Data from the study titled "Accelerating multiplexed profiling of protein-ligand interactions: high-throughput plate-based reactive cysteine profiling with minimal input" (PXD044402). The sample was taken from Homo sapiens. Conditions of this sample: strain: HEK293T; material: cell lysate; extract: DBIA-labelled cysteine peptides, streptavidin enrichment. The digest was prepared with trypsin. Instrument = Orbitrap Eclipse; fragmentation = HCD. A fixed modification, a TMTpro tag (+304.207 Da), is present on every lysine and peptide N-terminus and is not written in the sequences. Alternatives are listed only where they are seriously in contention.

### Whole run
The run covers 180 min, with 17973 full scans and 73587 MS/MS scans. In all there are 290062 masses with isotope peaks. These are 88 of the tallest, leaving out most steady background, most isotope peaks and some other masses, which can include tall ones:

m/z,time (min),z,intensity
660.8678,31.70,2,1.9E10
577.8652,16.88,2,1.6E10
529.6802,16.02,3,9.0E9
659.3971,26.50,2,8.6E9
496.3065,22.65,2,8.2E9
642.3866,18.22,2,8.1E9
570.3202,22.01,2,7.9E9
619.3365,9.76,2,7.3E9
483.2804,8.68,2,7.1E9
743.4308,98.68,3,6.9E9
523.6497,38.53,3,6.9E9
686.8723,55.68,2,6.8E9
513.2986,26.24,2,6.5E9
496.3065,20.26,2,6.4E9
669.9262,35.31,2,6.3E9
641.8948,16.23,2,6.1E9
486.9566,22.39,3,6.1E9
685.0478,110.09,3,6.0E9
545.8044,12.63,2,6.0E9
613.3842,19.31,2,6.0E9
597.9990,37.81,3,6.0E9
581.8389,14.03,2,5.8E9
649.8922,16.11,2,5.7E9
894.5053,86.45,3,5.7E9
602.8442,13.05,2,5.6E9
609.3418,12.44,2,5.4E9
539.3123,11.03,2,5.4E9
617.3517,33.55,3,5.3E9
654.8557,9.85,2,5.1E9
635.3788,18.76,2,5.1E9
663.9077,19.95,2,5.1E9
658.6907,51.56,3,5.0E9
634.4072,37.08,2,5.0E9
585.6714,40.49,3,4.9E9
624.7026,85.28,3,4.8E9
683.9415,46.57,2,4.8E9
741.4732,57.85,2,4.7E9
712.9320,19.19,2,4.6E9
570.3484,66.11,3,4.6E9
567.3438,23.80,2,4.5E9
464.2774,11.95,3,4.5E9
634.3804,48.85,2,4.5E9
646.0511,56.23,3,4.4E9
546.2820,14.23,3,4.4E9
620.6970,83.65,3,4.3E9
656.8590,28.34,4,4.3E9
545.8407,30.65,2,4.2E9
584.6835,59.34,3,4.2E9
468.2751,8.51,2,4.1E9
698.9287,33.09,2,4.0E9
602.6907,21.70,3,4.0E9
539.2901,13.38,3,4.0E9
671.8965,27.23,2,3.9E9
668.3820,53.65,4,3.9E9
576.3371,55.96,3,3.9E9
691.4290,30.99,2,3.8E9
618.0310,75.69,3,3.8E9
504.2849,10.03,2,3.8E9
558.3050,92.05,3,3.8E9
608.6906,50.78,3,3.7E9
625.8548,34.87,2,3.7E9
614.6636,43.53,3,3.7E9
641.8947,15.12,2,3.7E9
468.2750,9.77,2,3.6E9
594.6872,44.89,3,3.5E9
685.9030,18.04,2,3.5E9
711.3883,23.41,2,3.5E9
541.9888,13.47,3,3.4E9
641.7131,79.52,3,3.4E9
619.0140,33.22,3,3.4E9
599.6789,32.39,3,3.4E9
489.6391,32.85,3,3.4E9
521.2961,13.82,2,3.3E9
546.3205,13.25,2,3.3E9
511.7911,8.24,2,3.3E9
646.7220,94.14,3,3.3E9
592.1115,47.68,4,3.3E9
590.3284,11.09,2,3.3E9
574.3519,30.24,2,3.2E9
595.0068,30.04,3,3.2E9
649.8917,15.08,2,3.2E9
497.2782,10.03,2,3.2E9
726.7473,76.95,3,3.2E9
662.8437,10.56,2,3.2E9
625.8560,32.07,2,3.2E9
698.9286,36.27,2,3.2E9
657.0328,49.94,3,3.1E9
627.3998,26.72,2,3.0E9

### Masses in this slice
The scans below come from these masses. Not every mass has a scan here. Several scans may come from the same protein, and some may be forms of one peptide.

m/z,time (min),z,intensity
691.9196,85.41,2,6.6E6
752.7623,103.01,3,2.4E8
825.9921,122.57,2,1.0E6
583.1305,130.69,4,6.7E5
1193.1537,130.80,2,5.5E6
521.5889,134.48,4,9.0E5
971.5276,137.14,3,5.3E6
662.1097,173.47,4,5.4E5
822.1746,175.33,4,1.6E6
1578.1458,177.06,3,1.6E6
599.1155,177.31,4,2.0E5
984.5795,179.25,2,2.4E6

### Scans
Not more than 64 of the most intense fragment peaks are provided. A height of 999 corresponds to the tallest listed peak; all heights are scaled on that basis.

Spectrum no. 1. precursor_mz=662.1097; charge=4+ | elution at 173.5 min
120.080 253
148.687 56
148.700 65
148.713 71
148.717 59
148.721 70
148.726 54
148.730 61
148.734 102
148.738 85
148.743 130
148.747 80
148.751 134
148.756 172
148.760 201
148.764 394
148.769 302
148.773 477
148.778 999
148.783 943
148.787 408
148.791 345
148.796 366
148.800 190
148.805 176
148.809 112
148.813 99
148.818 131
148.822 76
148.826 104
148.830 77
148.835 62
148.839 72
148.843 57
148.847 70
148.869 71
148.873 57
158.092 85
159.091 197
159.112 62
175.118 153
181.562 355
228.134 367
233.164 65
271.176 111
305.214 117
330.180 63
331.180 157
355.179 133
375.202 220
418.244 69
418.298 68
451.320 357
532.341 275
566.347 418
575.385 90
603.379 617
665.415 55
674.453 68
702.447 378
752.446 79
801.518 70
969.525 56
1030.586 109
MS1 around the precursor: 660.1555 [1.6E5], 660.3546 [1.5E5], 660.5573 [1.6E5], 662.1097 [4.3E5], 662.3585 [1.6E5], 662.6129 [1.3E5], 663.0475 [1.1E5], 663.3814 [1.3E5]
Sequence: LNAVVNDFWAEISESVDK selected as M+1
Match probability: 99%
Peak assignments:
120.080 253 Imm-F
148.687 56 none
148.700 65 none
148.713 71 none
148.717 59 none
148.721 70 none
148.726 54 none
148.730 61 none
148.734 102 none
148.738 85 none
148.743 130 none
148.747 80 none
148.751 134 none
148.756 172 none
148.760 201 none
148.764 394 none
148.769 302 none
148.773 477 none
148.778 999 none
148.783 943 none
148.787 408 none
148.791 345 none
148.796 366 none
148.800 190 none
148.805 176 none
148.809 112 none
148.813 99 none
148.818 131 none
148.822 76 none
148.826 104 none
148.830 77 none
148.835 62 none
148.839 72 none
148.843 57 none
148.847 70 none
148.869 71 none
148.873 57 none
158.092 85 none
159.091 197 Imm-W
159.112 62 none
175.118 153 none
181.562 355 none
228.134 367 none
233.164 65 none
271.176 111 none
305.214 117 whole tag
330.180 63 none
331.180 157 none
355.179 133 none
375.202 220 none
418.244 69 none
418.298 68 b1+
451.320 357 y1+
532.341 275 b2+
566.347 418 y2+
575.385 90 a3+
603.379 617 b3+
665.415 55 y3+
674.453 68 a4+
702.447 378 b4+
752.446 79 y4+
801.518 70 b5+
969.525 56 none
1030.586 109 b7+

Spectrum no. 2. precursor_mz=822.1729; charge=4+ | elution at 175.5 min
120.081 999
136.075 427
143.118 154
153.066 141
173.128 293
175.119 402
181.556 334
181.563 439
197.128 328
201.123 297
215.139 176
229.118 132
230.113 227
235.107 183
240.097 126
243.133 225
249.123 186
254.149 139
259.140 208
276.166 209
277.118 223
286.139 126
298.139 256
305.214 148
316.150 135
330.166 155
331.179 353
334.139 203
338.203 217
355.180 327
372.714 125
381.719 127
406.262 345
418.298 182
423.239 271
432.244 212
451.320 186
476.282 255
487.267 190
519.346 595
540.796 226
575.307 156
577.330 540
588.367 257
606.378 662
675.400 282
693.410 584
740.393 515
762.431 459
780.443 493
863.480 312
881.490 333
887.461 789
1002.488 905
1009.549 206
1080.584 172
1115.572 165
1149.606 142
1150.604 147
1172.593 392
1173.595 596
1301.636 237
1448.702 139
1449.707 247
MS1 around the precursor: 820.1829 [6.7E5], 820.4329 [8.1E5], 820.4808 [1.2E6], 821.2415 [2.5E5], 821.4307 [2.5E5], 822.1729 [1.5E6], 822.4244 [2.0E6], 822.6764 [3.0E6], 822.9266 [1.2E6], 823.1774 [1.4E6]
Sequence: TLSSSTQASLEIDSLFEGIDFYTSITR
Match probability: 99%
Peak assignments:
120.081 999 Imm-F
136.075 427 Imm-Y
143.118 154 none
153.066 141 none
173.128 293 internal LS-CO
175.119 402 y1+
181.556 334 none
181.563 439 none
197.128 328 internal IT-H2O
201.123 297 internal LS
215.139 176 internal IT
229.118 132 internal ID
230.113 227 internal TQ
235.107 183 none
240.097 126 none
243.133 225 internal LE
249.123 186 internal FE-CO
254.149 139 none
259.140 208 y2-NH3+
276.166 209 y2+
277.118 223 internal FE
286.139 126 internal GID
298.139 256 internal IDS-H2O
305.214 148 whole tag
316.150 135 internal IDS
330.166 155 internal SLE
331.179 353 none
334.139 203 internal FEG
338.203 217 none
355.180 327 none
372.714 125 none
381.719 127 none
406.262 345 b1+
418.298 182 none
423.239 271 none
432.244 212 none
451.320 186 none
476.282 255 y4+
487.267 190 none
519.346 595 b2+
540.796 226 none
575.307 156 none
577.330 540 y5+
588.367 257 b3-H2O+
606.378 662 b3+
675.400 282 b4-H2O+
693.410 584 b4+
740.393 515 y6+
762.431 459 b5-H2O+
780.443 493 b5+
863.480 312 b6-H2O+
881.490 333 b6+
887.461 789 y7+
1002.488 905 y8+
1009.549 206 b7+
1080.584 172 b8+
1115.572 165 y9+
1149.606 142 b9-H2O+
1150.604 147 b9-H2O+ 13C
1172.593 392 y10+
1173.595 596 none
1301.636 237 y11+
1448.702 139 y12+
1449.707 247 none

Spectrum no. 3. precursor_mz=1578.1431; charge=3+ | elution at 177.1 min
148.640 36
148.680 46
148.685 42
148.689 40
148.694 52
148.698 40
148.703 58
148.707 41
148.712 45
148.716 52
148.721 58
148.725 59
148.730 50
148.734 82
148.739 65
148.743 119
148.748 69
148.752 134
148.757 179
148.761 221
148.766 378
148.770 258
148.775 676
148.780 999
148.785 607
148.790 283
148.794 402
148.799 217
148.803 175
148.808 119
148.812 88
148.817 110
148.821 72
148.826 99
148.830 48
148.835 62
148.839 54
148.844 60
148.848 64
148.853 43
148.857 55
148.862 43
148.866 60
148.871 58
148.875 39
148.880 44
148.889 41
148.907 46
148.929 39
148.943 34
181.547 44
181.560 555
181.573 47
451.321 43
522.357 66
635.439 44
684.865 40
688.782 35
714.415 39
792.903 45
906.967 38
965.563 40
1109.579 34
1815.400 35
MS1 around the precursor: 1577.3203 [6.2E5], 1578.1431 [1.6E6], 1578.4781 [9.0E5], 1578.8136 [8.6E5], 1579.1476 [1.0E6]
Sequence: VFYHLGAFEESLNYALGAGDLFNVNDNSEYVETIIAK selected as M+1
Match probability: 45%
Could also be: VFYHLGAFEESLN[+0.9840]YALGAGDLFNVNDNSEYVETIIAK [10%]
Deamidation and a 13C precursor both add about 1 Da.
Peak assignments (top candidate):
148.640 36 none
148.680 46 none
148.685 42 none
148.689 40 none
148.694 52 none
148.698 40 none
148.703 58 none
148.707 41 none
148.712 45 none
148.716 52 none
148.721 58 none
148.725 59 none
148.730 50 none
148.734 82 none
148.739 65 none
148.743 119 none
148.748 69 none
148.752 134 none
148.757 179 none
148.761 221 none
148.766 378 none
148.770 258 none
148.775 676 none
148.780 999 none
148.785 607 none
148.790 283 none
148.794 402 none
148.799 217 none
148.803 175 none
148.808 119 none
148.812 88 none
148.817 110 none
148.821 72 none
148.826 99 none
148.830 48 none
148.835 62 none
148.839 54 none
148.844 60 none
148.848 64 none
148.853 43 none
148.857 55 none
148.862 43 none
148.866 60 none
148.871 58 none
148.875 39 none
148.880 44 none
148.889 41 none
148.907 46 none
148.929 39 none
148.943 34 none
181.547 44 none
181.560 555 none
181.573 47 none
451.321 43 y1+
522.357 66 y2+
635.439 44 y3+
684.865 40 b9++
688.782 35 none
714.415 39 b3+
792.903 45 b11++
906.967 38 none
965.563 40 none
1109.579 34 none
1815.400 35 none

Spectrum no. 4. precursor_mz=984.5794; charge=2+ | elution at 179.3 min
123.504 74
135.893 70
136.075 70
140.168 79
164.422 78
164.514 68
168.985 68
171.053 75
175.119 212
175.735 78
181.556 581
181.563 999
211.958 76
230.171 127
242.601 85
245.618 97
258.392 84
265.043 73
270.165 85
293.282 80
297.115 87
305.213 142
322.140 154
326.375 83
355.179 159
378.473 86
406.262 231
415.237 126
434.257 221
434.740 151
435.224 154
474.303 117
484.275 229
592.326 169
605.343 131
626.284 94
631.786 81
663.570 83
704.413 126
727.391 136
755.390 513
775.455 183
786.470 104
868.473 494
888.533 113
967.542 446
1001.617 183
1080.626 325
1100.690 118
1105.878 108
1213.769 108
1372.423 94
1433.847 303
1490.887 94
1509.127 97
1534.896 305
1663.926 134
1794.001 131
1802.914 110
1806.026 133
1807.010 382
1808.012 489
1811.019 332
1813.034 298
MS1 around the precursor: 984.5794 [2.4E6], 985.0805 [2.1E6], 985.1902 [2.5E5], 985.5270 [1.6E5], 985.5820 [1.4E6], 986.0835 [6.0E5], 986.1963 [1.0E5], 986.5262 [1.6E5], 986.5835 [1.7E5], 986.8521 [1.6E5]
Sequence: ETGYLVLIAVMLVSR
Match probability: 99%
Peak assignments:
123.504 74 none
135.893 70 none
136.075 70 Imm-Y
140.168 79 none
164.422 78 none
164.514 68 none
168.985 68 none
171.053 75 none
175.119 212 y1+
175.735 78 none
181.556 581 none
181.563 999 none
211.958 76 none
230.171 127 none
242.601 85 none
245.618 97 none
258.392 84 none
265.043 73 none
270.165 85 none
293.282 80 none
297.115 87 none
305.213 142 whole tag
322.140 154 internal TGY
326.375 83 none
355.179 159 none
378.473 86 none
406.262 231 a1+
415.237 126 internal IAVM
434.257 221 b1+
434.740 151 none
435.224 154 internal TGYL
474.303 117 y4+
484.275 229 none
592.326 169 b3+
605.343 131 y5+
626.284 94 none
631.786 81 none
663.570 83 none
704.413 126 y6+
727.391 136 a4+
755.390 513 b4+
775.455 183 y7+
786.470 104 none
868.473 494 b5+
888.533 113 y8+
967.542 446 b6+
1001.617 183 y9+
1080.626 325 b7+
1100.690 118 y10+
1105.878 108 none
1213.769 108 y11+
1372.423 94 none
1433.847 303 y13+
1490.887 94 none
1509.127 97 none
1534.896 305 y14+
1663.926 134 none
1794.001 131 none
1802.914 110 none
1806.026 133 none
1807.010 382 none
1808.012 489 none
1811.019 332 none
1813.034 298 none

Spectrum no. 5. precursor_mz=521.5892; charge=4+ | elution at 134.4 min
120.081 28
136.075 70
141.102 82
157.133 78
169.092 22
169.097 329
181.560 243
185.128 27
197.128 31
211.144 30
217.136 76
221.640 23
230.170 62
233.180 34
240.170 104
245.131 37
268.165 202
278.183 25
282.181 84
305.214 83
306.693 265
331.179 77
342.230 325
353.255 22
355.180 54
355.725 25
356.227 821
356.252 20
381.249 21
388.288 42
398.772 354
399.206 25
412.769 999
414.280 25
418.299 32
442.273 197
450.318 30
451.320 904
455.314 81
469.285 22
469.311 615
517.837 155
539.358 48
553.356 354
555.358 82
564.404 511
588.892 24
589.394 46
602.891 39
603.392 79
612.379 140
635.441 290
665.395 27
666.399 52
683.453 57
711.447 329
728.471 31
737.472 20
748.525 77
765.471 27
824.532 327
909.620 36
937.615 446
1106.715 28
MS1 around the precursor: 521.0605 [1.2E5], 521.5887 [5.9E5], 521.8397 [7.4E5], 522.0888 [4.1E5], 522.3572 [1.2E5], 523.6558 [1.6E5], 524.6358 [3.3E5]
Sequence: HLGVILPAVMLALK
Match probability: 99%
Peak assignments:
120.081 28 none
136.075 70 none
141.102 82 internal PA-CO
157.133 78 internal LA-CO
169.092 22 none
169.097 329 internal PA
181.560 243 none
185.128 27 internal LA
197.128 31 none
211.144 30 internal LP
217.136 76 internal ML-CO
221.640 23 b1++
230.170 62 none
233.180 34 none
240.170 104 none
245.131 37 internal ML
268.165 202 internal PAV
278.183 25 b2++
282.181 84 internal LPA
305.214 83 whole tag
306.693 265 b3++
331.179 77 none
342.230 325 none
353.255 22 none
355.180 54 none
355.725 25 none
356.227 821 b4++
356.252 20 none
381.249 21 internal LPAV
388.288 42 none
398.772 354 none
399.206 25 internal PAVM
412.769 999 b5++
414.280 25 a1+
418.299 32 none
442.273 197 b1+
450.318 30 none
451.320 904 y1+
455.314 81 none
469.285 22 none
469.311 615 b6++
517.837 155 b7++
539.358 48 none
553.356 354 b8++
555.358 82 b2+
564.404 511 y2+
588.892 24 none
589.394 46 none
602.891 39 b9++
603.392 79 none
612.379 140 b3+
635.441 290 y3+
665.395 27 none
666.399 52 none
683.453 57 a4+
711.447 329 b4+
728.471 31 none
737.472 20 none
748.525 77 y4+
765.471 27 none
824.532 327 b5+
909.620 36 a6+
937.615 446 b6+
1106.715 28 none

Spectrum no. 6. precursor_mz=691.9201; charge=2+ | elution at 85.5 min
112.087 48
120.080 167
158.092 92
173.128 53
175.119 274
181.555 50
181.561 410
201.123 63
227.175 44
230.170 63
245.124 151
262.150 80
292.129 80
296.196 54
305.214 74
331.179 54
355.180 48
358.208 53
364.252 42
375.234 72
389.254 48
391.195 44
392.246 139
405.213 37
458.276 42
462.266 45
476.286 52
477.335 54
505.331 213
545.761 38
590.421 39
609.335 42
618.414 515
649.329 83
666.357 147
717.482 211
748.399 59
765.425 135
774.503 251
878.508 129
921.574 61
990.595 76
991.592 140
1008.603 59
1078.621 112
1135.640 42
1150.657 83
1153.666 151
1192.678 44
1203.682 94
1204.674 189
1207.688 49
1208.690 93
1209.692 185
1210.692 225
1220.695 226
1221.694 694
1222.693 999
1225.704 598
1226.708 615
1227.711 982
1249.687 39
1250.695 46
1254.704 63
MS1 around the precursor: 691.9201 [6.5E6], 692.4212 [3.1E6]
Sequence: SLLVGFSLSR
Match probability: 99%
Peak assignments:
112.087 48 Imm-R-NH3
120.080 167 Imm-F
158.092 92 y1-NH3+
173.128 53 none
175.119 274 y1+
181.555 50 none
181.561 410 none
201.123 63 none
227.175 44 none
230.170 63 none
245.124 151 y2-NH3+
262.150 80 y2+
292.129 80 internal GFS
296.196 54 none
305.214 74 whole tag
331.179 54 none
355.180 48 none
358.208 53 y3-NH3+
364.252 42 a1+
375.234 72 y3+
389.254 48 none
391.195 44 internal VGFS
392.246 139 b1+
405.213 37 internal GFSL
458.276 42 none
462.266 45 y4+
476.286 52 none
477.335 54 a2+
505.331 213 b2+
545.761 38 none
590.421 39 a3+
609.335 42 y5+
618.414 515 b3+
649.329 83 y6-NH3+
666.357 147 y6+
717.482 211 b4+
748.399 59 y7-NH3+
765.425 135 y7+
774.503 251 b5+
878.508 129 y8+
921.574 61 b6+
990.595 76 b7-H2O+
991.592 140 y9+
1008.603 59 b7+
1078.621 112 none
1135.640 42 none
1150.657 83 none
1153.666 151 none
1192.678 44 none
1203.682 94 none
1204.674 189 none
1207.688 49 none
1208.690 93 none
1209.692 185 none
1210.692 225 none
1220.695 226 none
1221.694 694 none
1222.693 999 none
1225.704 598 none
1226.708 615 none
1227.711 982 none
1249.687 39 none
1250.695 46 none
1254.704 63 none

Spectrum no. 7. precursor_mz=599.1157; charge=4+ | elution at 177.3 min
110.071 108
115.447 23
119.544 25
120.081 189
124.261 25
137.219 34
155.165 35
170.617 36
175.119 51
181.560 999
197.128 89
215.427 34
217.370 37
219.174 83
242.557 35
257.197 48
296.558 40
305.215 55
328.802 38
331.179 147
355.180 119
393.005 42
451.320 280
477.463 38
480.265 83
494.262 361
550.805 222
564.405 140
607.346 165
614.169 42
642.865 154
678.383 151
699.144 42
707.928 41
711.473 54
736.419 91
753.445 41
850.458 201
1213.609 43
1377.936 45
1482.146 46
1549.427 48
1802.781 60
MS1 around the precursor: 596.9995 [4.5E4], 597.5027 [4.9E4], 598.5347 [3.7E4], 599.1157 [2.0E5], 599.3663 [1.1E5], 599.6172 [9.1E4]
Sequence: SSSGLNHILAALTIFLK
Match probability: 99%
Peak assignments:
110.071 108 Imm-H
115.447 23 none
119.544 25 none
120.081 189 Imm-F
124.261 25 none
137.219 34 none
155.165 35 none
170.617 36 none
175.119 51 none
181.560 999 none
197.128 89 none
215.427 34 none
217.370 37 none
219.174 83 none
242.557 35 none
257.197 48 none
296.558 40 none
305.215 55 whole tag
328.802 38 none
331.179 147 none
355.180 119 none
393.005 42 none
451.320 280 y1+
477.463 38 none
480.265 83 none
494.262 361 b7++
550.805 222 b8++
564.405 140 y2+
607.346 165 b9++
614.169 42 none
642.865 154 b10++
678.383 151 b11++
699.144 42 none
707.928 41 none
711.473 54 y3+
736.419 91 b5+
753.445 41 none
850.458 201 b6+
1213.609 43 none
1377.936 45 none
1482.146 46 none
1549.427 48 none
1802.781 60 none

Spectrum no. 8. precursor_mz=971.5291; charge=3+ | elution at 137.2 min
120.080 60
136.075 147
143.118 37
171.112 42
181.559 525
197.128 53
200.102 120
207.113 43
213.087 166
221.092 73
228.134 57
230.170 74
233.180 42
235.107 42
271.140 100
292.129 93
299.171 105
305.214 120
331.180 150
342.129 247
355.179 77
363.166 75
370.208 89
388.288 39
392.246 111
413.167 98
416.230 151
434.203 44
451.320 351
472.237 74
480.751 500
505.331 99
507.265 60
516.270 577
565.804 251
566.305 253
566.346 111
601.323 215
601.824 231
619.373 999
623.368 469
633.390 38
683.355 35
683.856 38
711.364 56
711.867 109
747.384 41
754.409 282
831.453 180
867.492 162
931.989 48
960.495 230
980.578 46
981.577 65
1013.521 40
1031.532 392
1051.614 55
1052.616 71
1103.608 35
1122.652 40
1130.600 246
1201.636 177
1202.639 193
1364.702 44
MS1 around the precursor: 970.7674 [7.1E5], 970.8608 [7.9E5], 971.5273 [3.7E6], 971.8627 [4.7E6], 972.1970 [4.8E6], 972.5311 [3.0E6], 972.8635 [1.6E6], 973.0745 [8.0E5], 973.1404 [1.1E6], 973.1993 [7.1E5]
Sequence: SINPDEAVAYGAAVQAAILMGDK
Match probability: 99%
Peak assignments:
120.080 60 none
136.075 147 Imm-Y
143.118 37 internal AV-CO
171.112 42 internal AV
181.559 525 none
197.128 53 none
200.102 120 internal QA
207.113 43 internal AY-CO
213.087 166 internal PD
221.092 73 internal YG
228.134 57 internal IN
230.170 74 none
233.180 42 none
235.107 42 internal AY
271.140 100 internal QAA
292.129 93 internal AYG
299.171 105 internal AVQ
305.214 120 whole tag
331.180 150 none
342.129 247 internal PDE
355.179 77 none
363.166 75 internal AYGA
370.208 89 internal AAVQ
388.288 39 none
392.246 111 b1+
413.167 98 internal PDEA
416.230 151 none
434.203 44 none
451.320 351 y1+
472.237 74 none
480.751 500 none
505.331 99 b2+
507.265 60 none
516.270 577 none
565.804 251 none
566.305 253 none
566.346 111 y2+
601.323 215 none
601.824 231 none
619.373 999 b3+
623.368 469 y3+
633.390 38 none
683.355 35 none
683.856 38 none
711.364 56 none
711.867 109 none
747.384 41 none
754.409 282 y4+
831.453 180 b5+
867.492 162 y5+
931.989 48 none
960.495 230 b6+
980.578 46 y6+
981.577 65 none
1013.521 40 b7-H2O+
1031.532 392 b7+
1051.614 55 y7+
1052.616 71 y7+ 13C
1103.608 35 none
1122.652 40 y8+
1130.600 246 b8+
1201.636 177 b9+
1202.639 193 b9+ 13C
1364.702 44 b10+

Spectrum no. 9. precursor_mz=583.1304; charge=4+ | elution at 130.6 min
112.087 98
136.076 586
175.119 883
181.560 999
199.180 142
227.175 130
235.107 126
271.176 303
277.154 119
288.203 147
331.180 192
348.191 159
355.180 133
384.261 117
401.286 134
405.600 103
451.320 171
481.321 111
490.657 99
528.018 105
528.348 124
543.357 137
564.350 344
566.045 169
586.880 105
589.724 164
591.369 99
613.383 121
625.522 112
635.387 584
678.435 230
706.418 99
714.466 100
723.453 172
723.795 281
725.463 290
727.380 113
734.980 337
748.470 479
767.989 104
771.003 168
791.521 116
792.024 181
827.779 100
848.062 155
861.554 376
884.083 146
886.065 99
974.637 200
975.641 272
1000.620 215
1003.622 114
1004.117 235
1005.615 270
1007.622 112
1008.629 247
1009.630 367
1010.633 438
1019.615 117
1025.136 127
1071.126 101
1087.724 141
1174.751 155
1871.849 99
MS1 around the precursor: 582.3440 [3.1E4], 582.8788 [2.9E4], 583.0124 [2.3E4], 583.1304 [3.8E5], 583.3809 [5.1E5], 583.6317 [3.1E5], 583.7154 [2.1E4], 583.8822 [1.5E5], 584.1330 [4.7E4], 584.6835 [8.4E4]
Sequence: RVYKSLLLLAYLIR
Match probability: 99%
Peak assignments:
112.087 98 Imm-R-NH3
136.076 586 Imm-Y
175.119 883 y1+
181.560 999 none
199.180 142 internal LL-CO
227.175 130 internal LL
235.107 126 internal AY
271.176 303 y2-NH3+
277.154 119 internal YL
288.203 147 y2+
331.180 192 none
348.191 159 internal LAY
355.180 133 none
384.261 117 y3-NH3+
401.286 134 y3+
405.600 103 none
451.320 171 none
481.321 111 none
490.657 99 none
528.018 105 b8+++
528.348 124 b8+++ 13C
543.357 137 b2-NH3+
564.350 344 y4+
566.045 169 none
586.880 105 none
589.724 164 none
591.369 99 none
613.383 121 b5-NH3++
625.522 112 none
635.387 584 y5+
678.435 230 b6++
706.418 99 b3-NH3+
714.466 100 none
723.453 172 b3+
723.795 281 none
725.463 290 none
727.380 113 none
734.980 337 b7++
748.470 479 y6+
767.989 104 none
771.003 168 none
791.521 116 b8++
792.024 181 b8++ 13C
827.779 100 none
848.062 155 b9++
861.554 376 y7+
884.083 146 none
886.065 99 none
974.637 200 y8+
975.641 272 none
1000.620 215 none
1003.622 114 none
1004.117 235 none
1005.615 270 none
1007.622 112 none
1008.629 247 none
1009.630 367 none
1010.633 438 none
1019.615 117 none
1025.136 127 none
1071.126 101 none
1087.724 141 y9+
1174.751 155 y10+
1871.849 99 none

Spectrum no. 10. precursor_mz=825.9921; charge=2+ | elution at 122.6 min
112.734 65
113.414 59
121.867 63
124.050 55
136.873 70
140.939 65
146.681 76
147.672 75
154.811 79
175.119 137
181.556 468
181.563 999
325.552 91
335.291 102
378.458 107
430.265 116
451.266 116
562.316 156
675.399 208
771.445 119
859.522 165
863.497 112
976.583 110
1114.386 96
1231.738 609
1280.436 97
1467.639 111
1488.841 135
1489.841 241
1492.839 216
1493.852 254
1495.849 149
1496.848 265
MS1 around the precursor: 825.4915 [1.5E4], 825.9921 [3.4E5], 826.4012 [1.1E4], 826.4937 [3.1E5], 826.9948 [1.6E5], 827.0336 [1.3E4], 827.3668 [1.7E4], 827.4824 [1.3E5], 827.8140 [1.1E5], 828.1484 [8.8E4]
Sequence: DAAILAIVEIYR
Match probability: 99%
Peak assignments:
112.734 65 none
113.414 59 none
121.867 63 none
124.050 55 none
136.873 70 none
140.939 65 none
146.681 76 none
147.672 75 none
154.811 79 none
175.119 137 y1+
181.556 468 none
181.563 999 none
325.552 91 none
335.291 102 none
378.458 107 none
430.265 116 none
451.266 116 y3+
562.316 156 b3+
675.399 208 b4+
771.445 119 none
859.522 165 b6+
863.497 112 y7+
976.583 110 y8+
1114.386 96 none
1231.738 609 y11+
1280.436 97 none
1467.639 111 none
1488.841 135 none
1489.841 241 none
1492.839 216 none
1493.852 254 none
1495.849 149 none
1496.848 265 none

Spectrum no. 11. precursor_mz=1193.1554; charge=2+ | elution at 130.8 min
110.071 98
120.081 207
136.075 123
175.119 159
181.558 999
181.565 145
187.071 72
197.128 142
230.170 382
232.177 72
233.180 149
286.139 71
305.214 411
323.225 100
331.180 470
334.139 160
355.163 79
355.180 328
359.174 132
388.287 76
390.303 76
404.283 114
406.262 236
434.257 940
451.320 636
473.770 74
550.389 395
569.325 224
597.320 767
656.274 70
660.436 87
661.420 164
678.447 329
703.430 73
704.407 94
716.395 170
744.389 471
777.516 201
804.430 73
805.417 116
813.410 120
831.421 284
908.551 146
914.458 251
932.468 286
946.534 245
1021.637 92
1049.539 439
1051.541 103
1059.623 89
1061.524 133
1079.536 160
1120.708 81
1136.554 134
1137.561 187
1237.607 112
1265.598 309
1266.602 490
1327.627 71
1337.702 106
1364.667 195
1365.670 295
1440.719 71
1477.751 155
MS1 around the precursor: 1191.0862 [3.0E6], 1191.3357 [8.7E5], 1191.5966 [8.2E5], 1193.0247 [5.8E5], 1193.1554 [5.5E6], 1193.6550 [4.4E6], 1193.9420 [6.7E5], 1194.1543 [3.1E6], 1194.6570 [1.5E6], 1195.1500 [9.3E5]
Sequence: EYFSTFGEVLMVQVK
Match probability: 99%
Peak assignments:
110.071 98 none
120.081 207 Imm-F
136.075 123 Imm-Y
175.119 159 none
181.558 999 none
181.565 145 none
187.071 72 internal GE
197.128 142 none
230.170 382 none
232.177 72 none
233.180 149 none
286.139 71 internal GEV
305.214 411 whole tag
323.225 100 none
331.180 470 none
334.139 160 internal FGE
355.163 79 none
355.180 328 none
359.174 132 internal MVQ
388.287 76 none
390.303 76 none
404.283 114 none
406.262 236 a1+
434.257 940 b1+
451.320 636 y1+
473.770 74 none
550.389 395 y2+
569.325 224 a2+
597.320 767 b2+
656.274 70 none
660.436 87 y3-H2O+
661.420 164 y3-NH3+
678.447 329 y3+
703.430 73 none
704.407 94 none
716.395 170 a3+
744.389 471 b3+
777.516 201 y4+
804.430 73 none
805.417 116 none
813.410 120 b4-H2O+
831.421 284 b4+
908.551 146 y5+
914.458 251 b5-H2O+
932.468 286 b5+
946.534 245 none
1021.637 92 y6+
1049.539 439 none
1051.541 103 a6+
1059.623 89 none
1061.524 133 b6-H2O+
1079.536 160 b6+
1120.708 81 y7+
1136.554 134 b7+
1137.561 187 b7+ 13C
1237.607 112 a8+
1265.598 309 b8+
1266.602 490 none
1327.627 71 none
1337.702 106 none
1364.667 195 b9+
1365.670 295 b9+ 13C
1440.719 71 none
1477.751 155 b10+

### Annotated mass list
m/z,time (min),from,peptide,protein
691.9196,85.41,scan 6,SLLVGFSLSR,GPR108
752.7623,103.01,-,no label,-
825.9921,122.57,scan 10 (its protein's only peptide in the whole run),DAAILAIVEIYR,CLASP2 (rests on one peptide)
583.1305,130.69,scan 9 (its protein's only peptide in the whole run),RVYKSLLLLAYLIR,CLINT1 (rests on one peptide)
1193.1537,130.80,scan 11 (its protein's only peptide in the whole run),EYFSTFGEVLMVQVK,TARDBP (rests on one peptide)
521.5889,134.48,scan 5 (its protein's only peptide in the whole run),HLGVILPAVMLALK,GCN1 (rests on one peptide)
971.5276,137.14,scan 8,SINPDEAVAYGAAVQAAILMGDK,HSPA1A (or a close relative)
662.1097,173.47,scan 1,LNAVVNDFWAEISESVDK selected as M+1,PSMD1
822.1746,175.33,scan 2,TLSSSTQASLEIDSLFEGIDFYTSITR,HSPA1A
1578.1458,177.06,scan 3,VFYHLGAFEESLNYALGAGDLFNVNDNSEYVETIIAK selected as M+1 (only a guess),"PSMD1, if the peptide is right"
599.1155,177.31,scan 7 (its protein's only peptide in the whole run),SSSGLNHILAALTIFLK,ATM (rests on one peptide)
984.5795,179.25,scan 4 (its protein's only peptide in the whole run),ETGYLVLIAVMLVSR,ABCD3 (rests on one peptide)

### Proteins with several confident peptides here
- Scans 2 and 8: 2 peptides of Heat shock 70 kDa protein 1A (HSPA1A, P0DMV8). These scans cover residues 273-299 and 362-384 of its 641 residues. 1 of the peptides could also come from a close relative.